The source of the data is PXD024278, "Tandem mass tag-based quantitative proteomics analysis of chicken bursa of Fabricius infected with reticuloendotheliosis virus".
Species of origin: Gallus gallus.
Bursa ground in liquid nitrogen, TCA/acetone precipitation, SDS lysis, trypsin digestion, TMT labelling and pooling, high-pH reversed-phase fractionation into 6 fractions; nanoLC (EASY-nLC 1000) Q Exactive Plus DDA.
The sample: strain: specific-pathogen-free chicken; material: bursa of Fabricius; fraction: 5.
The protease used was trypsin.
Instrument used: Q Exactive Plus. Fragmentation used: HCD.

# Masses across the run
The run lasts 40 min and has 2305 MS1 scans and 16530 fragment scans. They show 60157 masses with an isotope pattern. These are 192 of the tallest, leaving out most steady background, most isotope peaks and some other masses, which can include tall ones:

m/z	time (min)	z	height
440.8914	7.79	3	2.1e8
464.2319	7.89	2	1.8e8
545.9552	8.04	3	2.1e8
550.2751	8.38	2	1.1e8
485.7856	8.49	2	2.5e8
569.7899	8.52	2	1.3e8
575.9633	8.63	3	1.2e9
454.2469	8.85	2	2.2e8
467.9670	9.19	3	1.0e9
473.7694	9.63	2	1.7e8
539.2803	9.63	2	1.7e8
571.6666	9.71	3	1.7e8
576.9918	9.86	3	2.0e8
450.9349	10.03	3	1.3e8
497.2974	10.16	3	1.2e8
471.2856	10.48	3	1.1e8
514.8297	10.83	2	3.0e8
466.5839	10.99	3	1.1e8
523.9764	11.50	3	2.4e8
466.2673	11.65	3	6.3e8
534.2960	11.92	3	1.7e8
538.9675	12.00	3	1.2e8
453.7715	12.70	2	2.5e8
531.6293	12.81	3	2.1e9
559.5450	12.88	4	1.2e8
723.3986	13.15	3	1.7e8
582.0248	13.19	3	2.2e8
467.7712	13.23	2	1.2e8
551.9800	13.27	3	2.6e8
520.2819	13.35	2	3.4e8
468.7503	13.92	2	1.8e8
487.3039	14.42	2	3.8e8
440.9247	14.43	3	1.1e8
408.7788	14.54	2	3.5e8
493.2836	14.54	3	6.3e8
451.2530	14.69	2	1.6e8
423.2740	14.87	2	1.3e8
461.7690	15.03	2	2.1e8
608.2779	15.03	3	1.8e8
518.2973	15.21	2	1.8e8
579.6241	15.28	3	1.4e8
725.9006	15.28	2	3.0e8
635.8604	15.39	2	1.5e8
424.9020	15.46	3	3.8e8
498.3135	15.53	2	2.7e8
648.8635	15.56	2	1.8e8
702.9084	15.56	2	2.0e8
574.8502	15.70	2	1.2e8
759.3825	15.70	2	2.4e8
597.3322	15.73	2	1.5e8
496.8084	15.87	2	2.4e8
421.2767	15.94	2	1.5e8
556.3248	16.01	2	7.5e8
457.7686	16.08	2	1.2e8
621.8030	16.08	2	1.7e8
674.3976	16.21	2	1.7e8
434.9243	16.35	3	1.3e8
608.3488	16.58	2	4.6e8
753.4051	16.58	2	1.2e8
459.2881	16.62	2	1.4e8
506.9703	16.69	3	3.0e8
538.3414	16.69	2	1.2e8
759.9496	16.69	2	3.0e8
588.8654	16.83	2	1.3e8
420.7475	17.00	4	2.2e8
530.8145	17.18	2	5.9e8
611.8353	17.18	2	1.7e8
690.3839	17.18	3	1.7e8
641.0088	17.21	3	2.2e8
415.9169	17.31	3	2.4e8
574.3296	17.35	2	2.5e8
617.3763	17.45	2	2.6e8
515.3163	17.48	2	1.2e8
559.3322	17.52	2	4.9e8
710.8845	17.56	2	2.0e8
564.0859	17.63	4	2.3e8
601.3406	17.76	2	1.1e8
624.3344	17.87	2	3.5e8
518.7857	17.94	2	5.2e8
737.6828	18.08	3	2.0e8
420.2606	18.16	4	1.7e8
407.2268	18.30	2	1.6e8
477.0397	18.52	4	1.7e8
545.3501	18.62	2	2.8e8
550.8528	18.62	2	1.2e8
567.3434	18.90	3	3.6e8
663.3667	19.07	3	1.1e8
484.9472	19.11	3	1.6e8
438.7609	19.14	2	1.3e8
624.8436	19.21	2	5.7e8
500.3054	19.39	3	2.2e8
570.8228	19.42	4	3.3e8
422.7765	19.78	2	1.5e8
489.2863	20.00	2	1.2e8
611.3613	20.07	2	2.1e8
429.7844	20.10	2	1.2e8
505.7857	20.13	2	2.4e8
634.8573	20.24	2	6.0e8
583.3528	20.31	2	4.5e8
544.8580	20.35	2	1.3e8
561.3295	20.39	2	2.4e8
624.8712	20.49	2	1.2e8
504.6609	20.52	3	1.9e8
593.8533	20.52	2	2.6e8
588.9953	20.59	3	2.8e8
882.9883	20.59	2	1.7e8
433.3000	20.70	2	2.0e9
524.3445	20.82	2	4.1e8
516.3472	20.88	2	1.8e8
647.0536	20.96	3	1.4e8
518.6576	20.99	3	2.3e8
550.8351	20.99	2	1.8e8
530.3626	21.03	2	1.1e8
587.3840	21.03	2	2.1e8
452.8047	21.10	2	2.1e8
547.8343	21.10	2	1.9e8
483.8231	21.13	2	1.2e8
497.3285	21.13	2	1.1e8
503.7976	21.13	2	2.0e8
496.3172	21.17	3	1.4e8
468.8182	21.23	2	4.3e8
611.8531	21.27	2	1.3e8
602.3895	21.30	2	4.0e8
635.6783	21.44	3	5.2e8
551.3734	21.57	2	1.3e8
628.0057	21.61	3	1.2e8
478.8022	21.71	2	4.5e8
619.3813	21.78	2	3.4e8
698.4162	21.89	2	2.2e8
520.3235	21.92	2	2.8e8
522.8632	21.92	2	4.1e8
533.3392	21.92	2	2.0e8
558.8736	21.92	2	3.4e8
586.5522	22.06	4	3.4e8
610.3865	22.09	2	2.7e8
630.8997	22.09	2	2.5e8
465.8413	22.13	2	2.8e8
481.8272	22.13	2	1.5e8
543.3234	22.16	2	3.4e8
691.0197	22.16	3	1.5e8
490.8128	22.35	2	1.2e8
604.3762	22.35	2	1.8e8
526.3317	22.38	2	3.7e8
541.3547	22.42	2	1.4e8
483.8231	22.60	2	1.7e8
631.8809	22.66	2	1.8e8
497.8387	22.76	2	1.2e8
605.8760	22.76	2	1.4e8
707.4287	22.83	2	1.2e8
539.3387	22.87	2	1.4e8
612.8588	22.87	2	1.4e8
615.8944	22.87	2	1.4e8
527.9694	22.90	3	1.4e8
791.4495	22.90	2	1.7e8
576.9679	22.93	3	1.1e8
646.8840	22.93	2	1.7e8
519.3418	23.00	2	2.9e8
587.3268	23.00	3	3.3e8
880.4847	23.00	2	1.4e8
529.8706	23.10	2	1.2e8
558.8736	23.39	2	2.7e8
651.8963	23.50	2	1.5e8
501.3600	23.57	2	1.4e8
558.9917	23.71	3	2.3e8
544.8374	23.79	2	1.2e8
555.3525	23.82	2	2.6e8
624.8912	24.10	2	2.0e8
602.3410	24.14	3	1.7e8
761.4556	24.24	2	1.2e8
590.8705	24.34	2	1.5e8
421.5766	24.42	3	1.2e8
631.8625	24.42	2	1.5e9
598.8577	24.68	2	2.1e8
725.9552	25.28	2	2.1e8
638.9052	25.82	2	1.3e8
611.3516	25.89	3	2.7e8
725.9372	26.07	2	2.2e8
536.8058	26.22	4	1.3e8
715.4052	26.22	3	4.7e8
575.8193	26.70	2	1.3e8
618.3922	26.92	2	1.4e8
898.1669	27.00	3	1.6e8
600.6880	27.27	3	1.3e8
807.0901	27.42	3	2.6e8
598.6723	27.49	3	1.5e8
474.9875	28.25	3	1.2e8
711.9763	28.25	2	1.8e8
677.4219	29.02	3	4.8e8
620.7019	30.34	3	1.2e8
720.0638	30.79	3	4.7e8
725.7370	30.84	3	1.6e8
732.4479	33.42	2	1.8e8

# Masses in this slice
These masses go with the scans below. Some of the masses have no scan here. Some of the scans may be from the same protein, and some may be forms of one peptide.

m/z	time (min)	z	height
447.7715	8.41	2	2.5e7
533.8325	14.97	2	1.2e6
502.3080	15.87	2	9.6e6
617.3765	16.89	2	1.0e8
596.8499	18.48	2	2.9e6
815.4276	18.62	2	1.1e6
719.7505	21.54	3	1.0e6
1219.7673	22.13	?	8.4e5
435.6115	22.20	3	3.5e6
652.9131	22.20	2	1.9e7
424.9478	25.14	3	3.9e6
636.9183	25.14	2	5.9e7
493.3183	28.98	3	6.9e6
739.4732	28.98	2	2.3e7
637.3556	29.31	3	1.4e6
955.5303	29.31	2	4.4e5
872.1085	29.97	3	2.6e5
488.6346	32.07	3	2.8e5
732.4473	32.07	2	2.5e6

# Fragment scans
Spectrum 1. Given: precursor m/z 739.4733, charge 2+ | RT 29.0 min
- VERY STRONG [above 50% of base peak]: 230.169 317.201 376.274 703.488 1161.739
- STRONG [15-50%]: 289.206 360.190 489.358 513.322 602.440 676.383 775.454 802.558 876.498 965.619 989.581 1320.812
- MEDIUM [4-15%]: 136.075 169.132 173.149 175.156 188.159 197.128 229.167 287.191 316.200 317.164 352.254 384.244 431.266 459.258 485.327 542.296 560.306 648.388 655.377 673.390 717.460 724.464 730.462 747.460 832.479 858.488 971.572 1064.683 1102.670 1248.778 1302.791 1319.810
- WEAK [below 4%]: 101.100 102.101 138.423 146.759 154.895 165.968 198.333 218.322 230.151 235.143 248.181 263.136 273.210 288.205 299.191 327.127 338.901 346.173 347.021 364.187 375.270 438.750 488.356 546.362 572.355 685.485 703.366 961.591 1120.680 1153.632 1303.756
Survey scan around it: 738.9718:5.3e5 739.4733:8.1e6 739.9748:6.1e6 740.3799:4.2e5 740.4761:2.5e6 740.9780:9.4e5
Top hit: [TMT6plex]-SPVYVTILK[TMT6plex] (confidence 99%)
Annotated peaks:
230.169 → cleaved tag
317.201 → b1
376.274 → y1
703.488 → y4
1161.739 → y8
676.383 → b4
489.358 → y2
289.206 → a1
965.619 → y6
802.558 → y5
513.322 → b3
876.498 → b6
775.454 → b5
602.440 → y3
360.190 → int. PVY
989.581 → b7
197.128 → int. PV
648.388 → a4
730.462 → precursor-H2O 2+
971.572 → b7-H2O
1102.670 → b8
485.327 → a3
169.132 → int. PV-CO
459.258 → int. PVYV
858.488 → b6-H2O
1064.683 → y7
673.390 → int. PVYVTI
747.460 → a5
560.306 → int. PVYVT
136.075 → imm. Y
961.591 → a7
235.143 → int. VY-CO
364.187 → int. YVT
346.173 → int. YVT-H2O
685.485 → y4-H2O
263.136 → int. VY

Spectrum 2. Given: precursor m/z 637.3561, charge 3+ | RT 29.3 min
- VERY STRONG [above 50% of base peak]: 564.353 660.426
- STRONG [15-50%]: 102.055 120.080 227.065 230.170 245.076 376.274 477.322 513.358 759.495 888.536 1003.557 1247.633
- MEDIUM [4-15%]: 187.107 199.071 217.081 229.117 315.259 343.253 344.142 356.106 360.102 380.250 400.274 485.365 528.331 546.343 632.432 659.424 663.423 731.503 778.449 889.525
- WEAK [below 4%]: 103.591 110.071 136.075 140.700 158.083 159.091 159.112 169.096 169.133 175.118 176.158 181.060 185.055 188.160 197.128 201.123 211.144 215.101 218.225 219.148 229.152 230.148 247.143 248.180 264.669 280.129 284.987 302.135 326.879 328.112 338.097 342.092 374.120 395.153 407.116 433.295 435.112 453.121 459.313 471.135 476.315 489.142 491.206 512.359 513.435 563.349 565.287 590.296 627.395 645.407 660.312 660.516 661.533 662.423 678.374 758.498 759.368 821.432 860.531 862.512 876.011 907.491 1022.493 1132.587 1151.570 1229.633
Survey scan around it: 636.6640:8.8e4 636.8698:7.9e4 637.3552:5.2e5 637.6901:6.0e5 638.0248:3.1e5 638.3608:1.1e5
Top hit: [TMT6plex]-IGIFVEDEDVSTK[TMT6plex] (confidence 99%)
Annotated peaks:
564.353 → y3
660.426 → b4
513.358 → b3
759.495 → b5
376.274 → y1
477.322 → y2
230.170 → cleaved tag
1247.633 → b9
245.076 → int. ED
888.536 → b6
120.080 → imm. F
1003.557 → b7
102.055 → imm. E
227.065 → int. ED-H2O
778.449 → y5
400.274 → b2
663.423 → y4
187.107 → int. VS
485.365 → a3
360.102 → int. DED
343.253 → b1
217.081 → int. ED-CO
632.432 → a4
546.343 → y3-H2O
731.503 → a5
356.106 → int. EDE-H2O
344.142 → int. VED
315.259 → a1
229.117 → int. VE
489.142 → int. EDED
247.143 → int. FV
342.092 → int. DED-H2O
219.148 → int. FV-CO
201.123 → int. VE-CO
907.491 → y6
159.112 → int. VS-CO
215.101 → int. DV
645.407 → y4-H2O
169.096 → int. VS-H2O
374.120 → int. EDE
459.313 → y2-H2O
302.135 → int. DVS

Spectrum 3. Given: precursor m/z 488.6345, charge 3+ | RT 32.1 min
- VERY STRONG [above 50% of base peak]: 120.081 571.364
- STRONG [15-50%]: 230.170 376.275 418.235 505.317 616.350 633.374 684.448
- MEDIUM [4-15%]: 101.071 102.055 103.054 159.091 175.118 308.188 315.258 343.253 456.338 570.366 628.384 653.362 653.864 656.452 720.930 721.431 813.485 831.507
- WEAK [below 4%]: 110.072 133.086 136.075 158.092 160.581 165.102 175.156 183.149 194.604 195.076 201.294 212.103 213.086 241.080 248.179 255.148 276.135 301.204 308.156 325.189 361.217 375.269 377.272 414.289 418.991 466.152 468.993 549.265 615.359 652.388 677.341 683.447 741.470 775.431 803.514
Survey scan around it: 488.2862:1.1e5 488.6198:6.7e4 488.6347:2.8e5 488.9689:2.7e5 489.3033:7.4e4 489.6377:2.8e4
Top hit: [TMT6plex]-LIDIFQEK[TMT6plex] (confidence 99%)
Annotated peaks:
120.081 → imm. F
571.364 → b3
376.275 → y1
684.448 → b4
505.317 → y2
230.170 → cleaved tag
616.350 → y3-NH3
633.374 → y3
343.253 → b1
101.071 → imm. Q
456.338 → b2
308.188 → y3-H2O 2+
315.258 → a1
656.452 → a4
102.055 → imm. E
615.359 → y3-H2O
276.135 → int. FQ

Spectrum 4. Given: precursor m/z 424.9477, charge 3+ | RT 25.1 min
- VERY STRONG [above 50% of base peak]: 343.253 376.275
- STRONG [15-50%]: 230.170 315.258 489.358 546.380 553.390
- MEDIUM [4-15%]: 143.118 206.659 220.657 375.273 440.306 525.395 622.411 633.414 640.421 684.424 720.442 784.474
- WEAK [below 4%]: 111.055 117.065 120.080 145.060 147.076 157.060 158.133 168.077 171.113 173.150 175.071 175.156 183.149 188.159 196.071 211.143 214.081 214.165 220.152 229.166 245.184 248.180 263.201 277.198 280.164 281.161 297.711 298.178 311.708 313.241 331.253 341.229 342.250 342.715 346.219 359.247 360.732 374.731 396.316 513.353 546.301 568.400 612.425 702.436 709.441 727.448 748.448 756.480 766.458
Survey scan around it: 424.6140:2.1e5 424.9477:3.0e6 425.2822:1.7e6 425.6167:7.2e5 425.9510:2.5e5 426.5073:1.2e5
Top hit: [TMT6plex]-IPLSSGIK[TMT6plex] (confidence 99%)
Annotated peaks:
376.275 → y1
343.253 → b1
230.170 → cleaved tag
553.390 → b3
546.380 → y3
489.358 → y2
315.258 → a1
784.474 → b6
143.118 → int. GI-CO
622.411 → b4-H2O
633.414 → y4
440.306 → b2
640.421 → b4
720.442 → y5
525.395 → a3
727.448 → b5
359.247 → y1-NH3
157.060 → int. SS-H2O
183.149 → int. PL-CO
280.164 → int. PLS-H2O
147.076 → int. SS-CO
766.458 → b6-H2O
145.060 → int. SG
117.065 → int. SG-CO
702.436 → y5-H2O
175.071 → int. SS
211.143 → int. PL
171.113 → int. GI
756.480 → a6
709.441 → b5-H2O
245.184 → y2 2+
612.425 → a4
298.178 → int. PLS

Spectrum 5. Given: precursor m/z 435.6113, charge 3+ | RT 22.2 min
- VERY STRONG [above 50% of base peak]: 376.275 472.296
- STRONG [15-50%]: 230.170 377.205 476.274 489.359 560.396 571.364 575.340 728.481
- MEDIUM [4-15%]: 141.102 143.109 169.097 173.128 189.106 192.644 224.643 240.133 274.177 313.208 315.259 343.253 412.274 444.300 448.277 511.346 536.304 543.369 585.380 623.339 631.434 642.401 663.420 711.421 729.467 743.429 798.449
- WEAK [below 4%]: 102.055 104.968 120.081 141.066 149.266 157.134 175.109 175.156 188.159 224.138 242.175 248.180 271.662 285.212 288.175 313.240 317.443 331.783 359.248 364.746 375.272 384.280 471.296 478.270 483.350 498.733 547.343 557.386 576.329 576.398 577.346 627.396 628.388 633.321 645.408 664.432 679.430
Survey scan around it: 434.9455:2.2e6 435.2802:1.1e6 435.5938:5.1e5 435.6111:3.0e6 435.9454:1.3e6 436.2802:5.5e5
Top hit: [TMT6plex]-IEVASSIK[TMT6plex] (confidence 99%)
Annotated peaks:
376.275 → y1
472.296 → b2
230.170 → cleaved tag
571.364 → b3
489.359 → y2
642.401 → b4
343.253 → b1
663.420 → y4
711.421 → b5-H2O
543.369 → a3
444.300 → a2
798.449 → b6-H2O
315.259 → a1
102.055 → imm. E
359.248 → y1-NH3
645.408 → y4-H2O

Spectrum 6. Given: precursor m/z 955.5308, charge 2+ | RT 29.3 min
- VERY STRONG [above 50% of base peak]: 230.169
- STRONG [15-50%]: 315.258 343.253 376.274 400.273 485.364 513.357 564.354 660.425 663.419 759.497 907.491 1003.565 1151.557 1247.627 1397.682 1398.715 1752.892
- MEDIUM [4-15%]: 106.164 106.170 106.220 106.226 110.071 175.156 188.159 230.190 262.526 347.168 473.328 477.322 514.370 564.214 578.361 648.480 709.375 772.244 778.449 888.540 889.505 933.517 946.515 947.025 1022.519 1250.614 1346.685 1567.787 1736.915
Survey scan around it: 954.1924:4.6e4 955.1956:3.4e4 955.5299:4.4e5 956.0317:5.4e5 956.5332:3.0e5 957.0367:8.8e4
The same neutral mass as scan 2, in a different charge state and at about the same time. Recurring here: scan 2's b7, b9, y1, y2, y3, y4, y5 and y6.
Top hit: [TMT6plex]-IGIFVEDEDVSTK[TMT6plex] (confidence 99%)
Annotated peaks:
230.169 → cleaved tag
513.357 → b3
400.273 → b2
663.419 → y4
660.425 → b4
1247.627 → b9
343.253 → b1
564.354 → y3
315.258 → a1
376.274 → y1
1003.565 → b7
759.497 → b5
485.364 → a3
1151.557 → y8
1397.682 → y10
907.491 → y6
1022.519 → y7
1567.787 → y12
778.449 → y5
477.322 → y2
947.025 → precursor-NH3 2+
946.515 → precursor-H2O 2+
1250.614 → y9
888.540 → b6
1346.685 → b10

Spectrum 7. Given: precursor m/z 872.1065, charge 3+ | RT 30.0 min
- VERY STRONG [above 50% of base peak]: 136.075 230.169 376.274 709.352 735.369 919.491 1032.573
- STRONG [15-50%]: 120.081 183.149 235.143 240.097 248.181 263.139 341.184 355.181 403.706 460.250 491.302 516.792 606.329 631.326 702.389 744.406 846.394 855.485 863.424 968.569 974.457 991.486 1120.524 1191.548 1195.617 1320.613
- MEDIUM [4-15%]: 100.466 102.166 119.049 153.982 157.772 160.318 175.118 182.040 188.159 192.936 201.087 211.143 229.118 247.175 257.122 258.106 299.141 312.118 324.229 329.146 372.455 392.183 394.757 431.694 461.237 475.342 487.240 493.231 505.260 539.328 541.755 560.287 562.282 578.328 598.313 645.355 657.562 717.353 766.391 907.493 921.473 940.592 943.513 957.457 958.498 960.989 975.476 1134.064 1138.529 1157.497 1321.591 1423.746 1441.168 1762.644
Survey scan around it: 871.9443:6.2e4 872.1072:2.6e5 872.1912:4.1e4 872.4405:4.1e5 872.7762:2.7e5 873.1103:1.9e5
Top hit: [TMT6plex]-QM[Oxidation]GFPLIYVEAEQQEDDK[TMT6plex] (confidence 99%)
Annotated peaks:
376.274 → y1
1032.573 → b7
919.491 → b6
136.075 → imm. Y
709.352 → b4
230.169 → cleaved tag
735.369 → y4
491.302 → y2
606.329 → y3
235.143 → int. YV-CO
863.424 → y5
1191.548 → y8
120.081 → imm. F
991.486 → y6
974.457 → y6-NH3
263.139 → int. YV
1195.617 → b8
1120.524 → y7
183.149 → int. PL-CO
968.569 → b7-CH4SO
240.097 → int. EQ-H2O
855.485 → b6-CH4SO
846.394 → y5-NH3
1320.613 → y9
562.282 → b3
201.087 → int. EA
211.143 → int. PL
1423.746 → b10
645.355 → b4-CH4SO
392.183 → int. YVE
324.229 → int. PLI
258.106 → int. EQ
487.240 → y6-H2O 2+
717.353 → y4-H2O
505.260 → b2
229.118 → int. VE
329.146 → int. AEQ
257.122 → int. QQ

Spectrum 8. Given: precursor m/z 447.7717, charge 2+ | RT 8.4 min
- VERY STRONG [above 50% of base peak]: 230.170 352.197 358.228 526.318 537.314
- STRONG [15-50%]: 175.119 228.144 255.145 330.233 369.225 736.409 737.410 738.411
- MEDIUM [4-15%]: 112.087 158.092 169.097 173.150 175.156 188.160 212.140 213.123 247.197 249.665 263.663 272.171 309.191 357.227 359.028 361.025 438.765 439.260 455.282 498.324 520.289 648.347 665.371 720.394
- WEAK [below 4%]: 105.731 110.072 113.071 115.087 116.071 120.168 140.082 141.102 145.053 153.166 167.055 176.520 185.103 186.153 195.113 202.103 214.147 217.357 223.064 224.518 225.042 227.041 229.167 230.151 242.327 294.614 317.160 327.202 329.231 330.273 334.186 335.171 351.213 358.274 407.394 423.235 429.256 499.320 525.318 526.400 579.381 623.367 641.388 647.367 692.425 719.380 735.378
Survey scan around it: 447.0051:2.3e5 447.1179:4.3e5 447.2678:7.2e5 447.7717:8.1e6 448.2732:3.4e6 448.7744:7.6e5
Top hit: [TMT6plex]-AGPAPPR (confidence 45%)
Annotated peaks:
537.314 → y5
358.228 → b2
526.318 → b4
352.197 → y3-NH3
230.170 → cleaved tag
330.233 → a2
175.119 → y1
369.225 → y3
255.145 → y2-NH3
498.324 → a4
112.087 → imm. R-NH3
439.260 → precursor-NH3 2+
455.282 → b3
520.289 → y5-NH3
169.097 → int. PA
272.171 → y2
438.765 → precursor-H2O 2+
158.092 → y1-NH3
195.113 → int. PP
623.367 → b5
351.213 → y3-H2O
141.102 → int. PA-CO
423.235 → y4-NH3

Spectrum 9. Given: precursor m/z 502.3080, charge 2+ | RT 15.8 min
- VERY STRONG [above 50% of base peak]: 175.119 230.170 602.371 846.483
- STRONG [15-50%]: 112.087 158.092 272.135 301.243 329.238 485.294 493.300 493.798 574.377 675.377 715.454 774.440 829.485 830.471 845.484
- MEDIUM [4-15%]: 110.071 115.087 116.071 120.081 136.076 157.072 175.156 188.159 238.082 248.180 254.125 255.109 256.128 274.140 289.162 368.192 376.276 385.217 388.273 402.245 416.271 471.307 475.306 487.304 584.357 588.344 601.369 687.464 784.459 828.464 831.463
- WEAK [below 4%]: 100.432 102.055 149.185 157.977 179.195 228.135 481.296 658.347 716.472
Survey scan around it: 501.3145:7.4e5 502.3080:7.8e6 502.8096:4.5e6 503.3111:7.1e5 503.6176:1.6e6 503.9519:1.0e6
Top hit: [TMT6plex]-VSSVLNR (confidence 98%)
Annotated peaks:
175.119 → y1
602.371 → b4
230.170 → cleaved tag
675.377 → y6
715.454 → b5
272.135 → y2-NH3
329.238 → b1
493.798 → precursor-NH3 2+
574.377 → a4
158.092 → y1-NH3
301.243 → a1
112.087 → imm. R-NH3
493.300 → precursor-H2O 2+
485.294 → b3-H2O
416.271 → b2
385.217 → y3-NH3
588.344 → y5
256.128 → int. SSV-H2O
584.357 → b4-H2O
289.162 → y2
274.140 → int. SSV
687.464 → a5
402.245 → y3
475.306 → a3
388.273 → a2
658.347 → y6-NH3
228.135 → int. LN

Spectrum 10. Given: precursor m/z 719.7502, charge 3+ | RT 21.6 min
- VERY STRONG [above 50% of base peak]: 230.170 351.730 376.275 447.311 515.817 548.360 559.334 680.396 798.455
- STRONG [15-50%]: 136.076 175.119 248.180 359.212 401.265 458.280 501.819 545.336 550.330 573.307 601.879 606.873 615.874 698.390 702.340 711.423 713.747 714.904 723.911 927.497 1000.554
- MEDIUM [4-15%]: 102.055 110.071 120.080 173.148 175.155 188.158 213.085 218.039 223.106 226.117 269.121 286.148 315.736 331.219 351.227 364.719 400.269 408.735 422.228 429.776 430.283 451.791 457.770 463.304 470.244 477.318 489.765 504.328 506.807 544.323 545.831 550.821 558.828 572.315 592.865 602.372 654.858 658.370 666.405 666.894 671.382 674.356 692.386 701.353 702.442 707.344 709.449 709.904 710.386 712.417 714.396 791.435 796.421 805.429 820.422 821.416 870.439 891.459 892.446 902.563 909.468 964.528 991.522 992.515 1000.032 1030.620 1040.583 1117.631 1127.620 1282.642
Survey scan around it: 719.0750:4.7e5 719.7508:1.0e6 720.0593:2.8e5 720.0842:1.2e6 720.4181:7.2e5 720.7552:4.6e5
Top hit: [TMT6plex]-K[TMT6plex]DVTQSLESYTAK[TMT6plex] (confidence 99%)
Annotated peaks:
230.170 → cleaved tag
559.334 → b6 2+
680.396 → b8 2+
351.730 → b2 2+
376.275 → y1
548.360 → y3
515.817 → b5 2+
798.455 → y5
447.311 → y2
723.911 → b9 2+
615.874 → b7 2+
927.497 → y6
711.423 → y4
550.330 → b6-H2O 2+
714.904 → b9-H2O 2+
401.265 → b3 2+
713.747 → precursor-H2O 3+
606.873 → b7-H2O 2+
136.076 → imm. Y
1127.620 → y8
1040.583 → y7
451.791 → b4 2+
430.283 → y2-NH3
506.807 → b5-H2O 2+
550.821 → b6-NH3 2+
902.563 → b4
1030.620 → b5
102.055 → imm. E

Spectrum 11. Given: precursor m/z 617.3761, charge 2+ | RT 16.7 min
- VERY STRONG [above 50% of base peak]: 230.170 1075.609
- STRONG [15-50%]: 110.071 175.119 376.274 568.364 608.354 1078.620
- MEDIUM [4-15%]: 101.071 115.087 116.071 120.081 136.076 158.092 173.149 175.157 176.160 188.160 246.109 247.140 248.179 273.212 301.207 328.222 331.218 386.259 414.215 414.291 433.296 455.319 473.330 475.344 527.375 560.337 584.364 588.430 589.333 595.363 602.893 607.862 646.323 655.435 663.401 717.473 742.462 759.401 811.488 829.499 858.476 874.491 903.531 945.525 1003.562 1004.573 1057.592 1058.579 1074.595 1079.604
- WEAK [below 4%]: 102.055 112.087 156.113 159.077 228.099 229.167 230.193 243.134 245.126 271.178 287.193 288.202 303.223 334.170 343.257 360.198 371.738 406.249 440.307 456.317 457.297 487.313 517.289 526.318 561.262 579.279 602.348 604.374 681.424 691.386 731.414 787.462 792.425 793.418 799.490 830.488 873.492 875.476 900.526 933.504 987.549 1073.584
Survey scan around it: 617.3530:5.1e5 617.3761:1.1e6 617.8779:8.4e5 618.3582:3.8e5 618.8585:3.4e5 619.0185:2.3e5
Top hit: [TMT6plex]-TGEELVK[TMT6plex] (confidence 90%)
Annotated peaks:
230.170 → cleaved tag
376.274 → y1
646.323 → b4
759.401 → b5
903.531 → y6
331.218 → b1
475.344 → y2
588.430 → y3
858.476 → b6
717.473 → y4
829.499 → y5-NH3
517.289 → b3
303.223 → a1
731.414 → a5
102.055 → imm. E

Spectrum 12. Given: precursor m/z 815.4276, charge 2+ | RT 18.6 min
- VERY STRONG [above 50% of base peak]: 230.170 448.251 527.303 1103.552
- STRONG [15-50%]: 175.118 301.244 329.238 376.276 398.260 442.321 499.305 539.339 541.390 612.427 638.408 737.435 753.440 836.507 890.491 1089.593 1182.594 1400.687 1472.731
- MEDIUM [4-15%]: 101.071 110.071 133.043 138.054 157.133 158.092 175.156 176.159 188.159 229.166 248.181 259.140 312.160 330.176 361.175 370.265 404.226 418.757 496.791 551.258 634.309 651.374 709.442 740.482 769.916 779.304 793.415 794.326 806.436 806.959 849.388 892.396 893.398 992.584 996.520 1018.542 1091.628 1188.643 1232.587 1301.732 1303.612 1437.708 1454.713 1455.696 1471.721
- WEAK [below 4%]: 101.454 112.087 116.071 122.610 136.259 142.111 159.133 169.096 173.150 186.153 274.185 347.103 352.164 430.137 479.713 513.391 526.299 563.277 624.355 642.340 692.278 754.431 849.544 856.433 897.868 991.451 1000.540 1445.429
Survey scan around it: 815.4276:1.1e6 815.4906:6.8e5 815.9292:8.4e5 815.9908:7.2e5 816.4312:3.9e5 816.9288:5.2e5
Top hit: [TMT6plex]-PAEPLVC[Carbamidomethyl]ADTATR (confidence 99%)
Annotated peaks:
230.170 → cleaved tag
448.251 → y4
1103.552 → y10
527.303 → b3
1182.594 → b9
398.260 → b2
175.118 → y1
836.507 → b6
499.305 → a3
737.435 → b5
893.398 → y8
806.436 → precursor-H2O 2+
1303.612 → y12
1232.587 → y11
370.265 → a2
996.520 → b7
634.309 → y6
259.140 → y2-NH3
158.092 → y1-NH3
330.176 → y3-NH3
133.043 → imm. C(cam)
709.442 → a5
1437.708 → b12-H2O
347.103 → int. C[Carbamidomethyl]AD
563.277 → y5
624.355 → b4
112.087 → imm. R-NH3
Probably mixed in: [TMT6plex]-VLVAQHDVYK[TMT6plex] (2+), giving y1 376.276, b2 442.321, y2 539.339, b3 541.390, b4 612.427, y3 638.408, b5 740.482, y5 890.491, y6 1018.542, y7 1089.593, y9 1301.732

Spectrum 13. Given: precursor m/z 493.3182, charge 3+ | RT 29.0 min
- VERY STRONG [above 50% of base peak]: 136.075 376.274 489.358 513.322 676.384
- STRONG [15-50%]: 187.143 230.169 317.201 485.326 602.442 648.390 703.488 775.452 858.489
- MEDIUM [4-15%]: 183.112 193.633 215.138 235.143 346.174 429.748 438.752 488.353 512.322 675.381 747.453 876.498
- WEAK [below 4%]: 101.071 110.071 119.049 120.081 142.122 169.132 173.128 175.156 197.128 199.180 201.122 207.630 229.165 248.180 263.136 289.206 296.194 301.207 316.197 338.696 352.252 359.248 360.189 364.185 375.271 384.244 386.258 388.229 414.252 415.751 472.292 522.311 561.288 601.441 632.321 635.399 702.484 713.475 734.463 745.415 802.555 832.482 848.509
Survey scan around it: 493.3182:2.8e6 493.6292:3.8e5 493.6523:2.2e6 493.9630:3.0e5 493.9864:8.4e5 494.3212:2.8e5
The same neutral mass as scan 1, in a different charge state and at about the same time. The peaks in common include scan 1's b4, b5, b6, y1, y2, y3, y4 and y5.
Top hit: [TMT6plex]-SPVYVTILK[TMT6plex] (confidence 99%)
Annotated peaks:
489.358 → y2
676.384 → b4
513.322 → b3
376.274 → y1
136.075 → imm. Y
703.488 → y4
858.489 → b6-H2O
602.442 → y3
230.169 → cleaved tag
187.143 → int. TI-CO
775.452 → b5
317.201 → b1
648.390 → a4
485.326 → a3
876.498 → b6
346.174 → int. YVT-H2O
183.112 → int. VT-H2O
235.143 → int. VY-CO
215.138 → int. TI
747.453 → a5
201.122 → int. VT
802.555 → y5
169.132 → int. PV-CO
289.206 → a1
197.128 → int. PV
364.185 → int. YVT
359.248 → y1-NH3
173.128 → int. VT-CO
414.252 → b2
848.509 → a6
386.258 → a2
360.189 → int. PVY
263.136 → int. VY

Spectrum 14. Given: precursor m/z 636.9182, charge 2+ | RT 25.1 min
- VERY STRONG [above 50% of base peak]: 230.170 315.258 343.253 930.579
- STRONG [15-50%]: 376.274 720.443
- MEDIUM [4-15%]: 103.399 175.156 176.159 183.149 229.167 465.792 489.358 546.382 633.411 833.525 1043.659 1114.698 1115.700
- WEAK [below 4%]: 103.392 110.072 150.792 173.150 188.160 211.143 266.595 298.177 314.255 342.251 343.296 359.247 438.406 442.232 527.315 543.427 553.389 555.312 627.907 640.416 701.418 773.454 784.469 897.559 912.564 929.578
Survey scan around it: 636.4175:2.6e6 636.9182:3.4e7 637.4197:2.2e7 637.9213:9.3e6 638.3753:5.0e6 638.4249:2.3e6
The same neutral mass as scan 4, in a different charge state and at about the same time. Recurring here: scan 4's b3, b4, b6, y1, y2, y3, y4 and y5.
Top hit: [TMT6plex]-IPLSSGIK[TMT6plex] (confidence 99%)
Annotated peaks:
230.170 → cleaved tag
930.579 → y7
343.253 → b1
315.258 → a1
720.443 → y5
376.274 → y1
633.411 → y4
546.382 → y3
183.149 → int. PL-CO
465.792 → y7 2+
833.525 → y6
489.358 → y2
211.143 → int. PL
912.564 → y7-H2O
298.177 → int. PLS
553.389 → b3
784.469 → b6
555.312 → int. PLSSGI
640.416 → b4
897.559 → b7
627.907 → precursor-H2O 2+
359.247 → y1-NH3

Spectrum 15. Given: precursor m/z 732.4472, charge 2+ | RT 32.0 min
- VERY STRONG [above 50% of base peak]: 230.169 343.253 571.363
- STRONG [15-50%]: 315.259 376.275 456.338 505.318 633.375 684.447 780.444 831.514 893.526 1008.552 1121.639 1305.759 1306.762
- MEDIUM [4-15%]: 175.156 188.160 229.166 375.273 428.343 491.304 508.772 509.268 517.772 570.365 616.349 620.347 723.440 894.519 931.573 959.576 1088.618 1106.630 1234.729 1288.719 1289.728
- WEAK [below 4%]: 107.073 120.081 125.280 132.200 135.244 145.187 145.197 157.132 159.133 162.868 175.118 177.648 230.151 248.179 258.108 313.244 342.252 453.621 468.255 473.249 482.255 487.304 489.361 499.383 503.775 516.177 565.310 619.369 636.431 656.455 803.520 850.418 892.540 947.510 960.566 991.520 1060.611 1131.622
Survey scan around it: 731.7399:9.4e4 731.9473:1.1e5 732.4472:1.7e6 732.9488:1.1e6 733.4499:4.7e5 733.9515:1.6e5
Same neutral mass as scan 3, in a different charge state and at about the same time. Recurring here: that scan's b1, b2, b3, b4, y1, y2 and y3.
Top hit: [TMT6plex]-LIDIFQEK[TMT6plex] (confidence 99%)
Annotated peaks:
230.169 → cleaved tag
571.363 → b3
343.253 → b1
376.275 → y1
780.444 → y4
893.526 → y5
1121.639 → y7
315.259 → a1
1008.552 → y6
633.375 → y3
456.338 → b2
684.447 → b4
831.514 → b5
505.318 → y2
959.576 → b6
1088.618 → b7
723.440 → precursor-H2O 2+
428.343 → a2
616.349 → y3-NH3
931.573 → a6
803.520 → a5
991.520 → y6-NH3
120.081 → imm. F
656.455 → a4
487.304 → y2-H2O
258.108 → int. QE

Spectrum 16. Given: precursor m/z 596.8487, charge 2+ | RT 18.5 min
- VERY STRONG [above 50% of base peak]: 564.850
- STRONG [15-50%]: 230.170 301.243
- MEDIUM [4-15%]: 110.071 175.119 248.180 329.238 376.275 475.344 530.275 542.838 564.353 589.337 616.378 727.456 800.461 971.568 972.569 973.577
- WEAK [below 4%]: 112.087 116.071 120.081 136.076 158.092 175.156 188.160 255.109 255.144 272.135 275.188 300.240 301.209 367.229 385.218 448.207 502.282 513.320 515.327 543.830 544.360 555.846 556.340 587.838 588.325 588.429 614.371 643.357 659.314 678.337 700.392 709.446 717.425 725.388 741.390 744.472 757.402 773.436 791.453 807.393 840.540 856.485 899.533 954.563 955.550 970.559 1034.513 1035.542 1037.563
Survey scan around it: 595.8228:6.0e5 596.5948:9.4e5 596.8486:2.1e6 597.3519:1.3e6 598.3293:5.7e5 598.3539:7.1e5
Top hit: [TMT6plex]-VM[Oxidation]TTLLNR (confidence 99%)
Annotated peaks:
564.850 → precursor-CH4SO 2+
301.243 → a1
230.170 → cleaved tag
175.119 → y1
800.461 → y7-CH4SO
329.238 → b1
727.456 → b5-CH4SO
616.378 → y5
614.371 → b4-CH4SO
272.135 → y2-NH3
840.540 → b6-CH4SO
158.092 → y1-NH3
791.453 → b5
112.087 → imm. R-NH3
717.425 → y6
587.838 → precursor-H2O 2+
515.327 → y4
513.320 → b3-CH4SO
700.392 → y6-NH3
385.218 → y3-NH3
773.436 → b5-H2O

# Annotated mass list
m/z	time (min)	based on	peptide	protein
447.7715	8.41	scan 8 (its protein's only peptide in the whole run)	[TMT6plex]-AGPAPPR (only a guess)	RAB11FIP3, if the peptide is right (rests on one peptide)
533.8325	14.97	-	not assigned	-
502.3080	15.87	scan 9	[TMT6plex]-VSSVLNR	NR2C2AP
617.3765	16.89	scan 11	[TMT6plex]-TGEELVK[TMT6plex]	NR2C2AP
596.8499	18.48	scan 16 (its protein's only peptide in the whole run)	[TMT6plex]-VM[Oxidation]TTLLNR	SEA domain-containing protein (A0A8V1AGN9) (rests on one peptide)
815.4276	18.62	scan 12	[TMT6plex]-PAEPLVC[Carbamidomethyl]ADTATR	NR2C2AP
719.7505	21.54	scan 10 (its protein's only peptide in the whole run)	[TMT6plex]-K[TMT6plex]DVTQSLESYTAK[TMT6plex]	TRAPPC9 (rests on one peptide)
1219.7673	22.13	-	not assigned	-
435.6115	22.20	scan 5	[TMT6plex]-IEVASSIK[TMT6plex]	ATP2A2
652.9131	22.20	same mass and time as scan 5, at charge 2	[TMT6plex]-IEVASSIK[TMT6plex]	ATP2A2
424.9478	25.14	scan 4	[TMT6plex]-IPLSSGIK[TMT6plex]	ATP2A2
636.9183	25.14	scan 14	[TMT6plex]-IPLSSGIK[TMT6plex]	ATP2A2
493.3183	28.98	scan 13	[TMT6plex]-SPVYVTILK[TMT6plex]	NPEPPS
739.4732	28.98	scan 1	[TMT6plex]-SPVYVTILK[TMT6plex]	NPEPPS
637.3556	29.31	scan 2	[TMT6plex]-IGIFVEDEDVSTK[TMT6plex]	ATP2A2
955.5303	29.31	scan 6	[TMT6plex]-IGIFVEDEDVSTK[TMT6plex]	ATP2A2
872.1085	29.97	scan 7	[TMT6plex]-QM[Oxidation]GFPLIYVEAEQQEDDK[TMT6plex]	NPEPPS
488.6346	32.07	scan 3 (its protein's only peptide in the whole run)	[TMT6plex]-LIDIFQEK[TMT6plex]	HLCS (rests on one peptide)
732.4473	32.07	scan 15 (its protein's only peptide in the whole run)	[TMT6plex]-LIDIFQEK[TMT6plex]	HLCS (rests on one peptide)

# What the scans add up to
- Scans 1, 7 and 13: 2 peptides of Aminopeptidase (NPEPPS, A0A8V0ZZ05). These scans cover residues 456-473 and 701-709 of its 951 residues.
- Scans 2, 4, 5, 6 and 14: 3 peptides of Sarcoplasmic/endoplasmic reticulum calcium ATPase 2 (ATP2A2, Q03669). These scans cover residues 534-541, 604-611 and 638-650 of its 1041 residues.
- Scans 9, 11 and 12: 3 peptides of Nuclear receptor 2C2-associated protein (NR2C2AP, A0A8V1AKE0). These scans cover residues 2-21 and 83-89 of its 152 residues.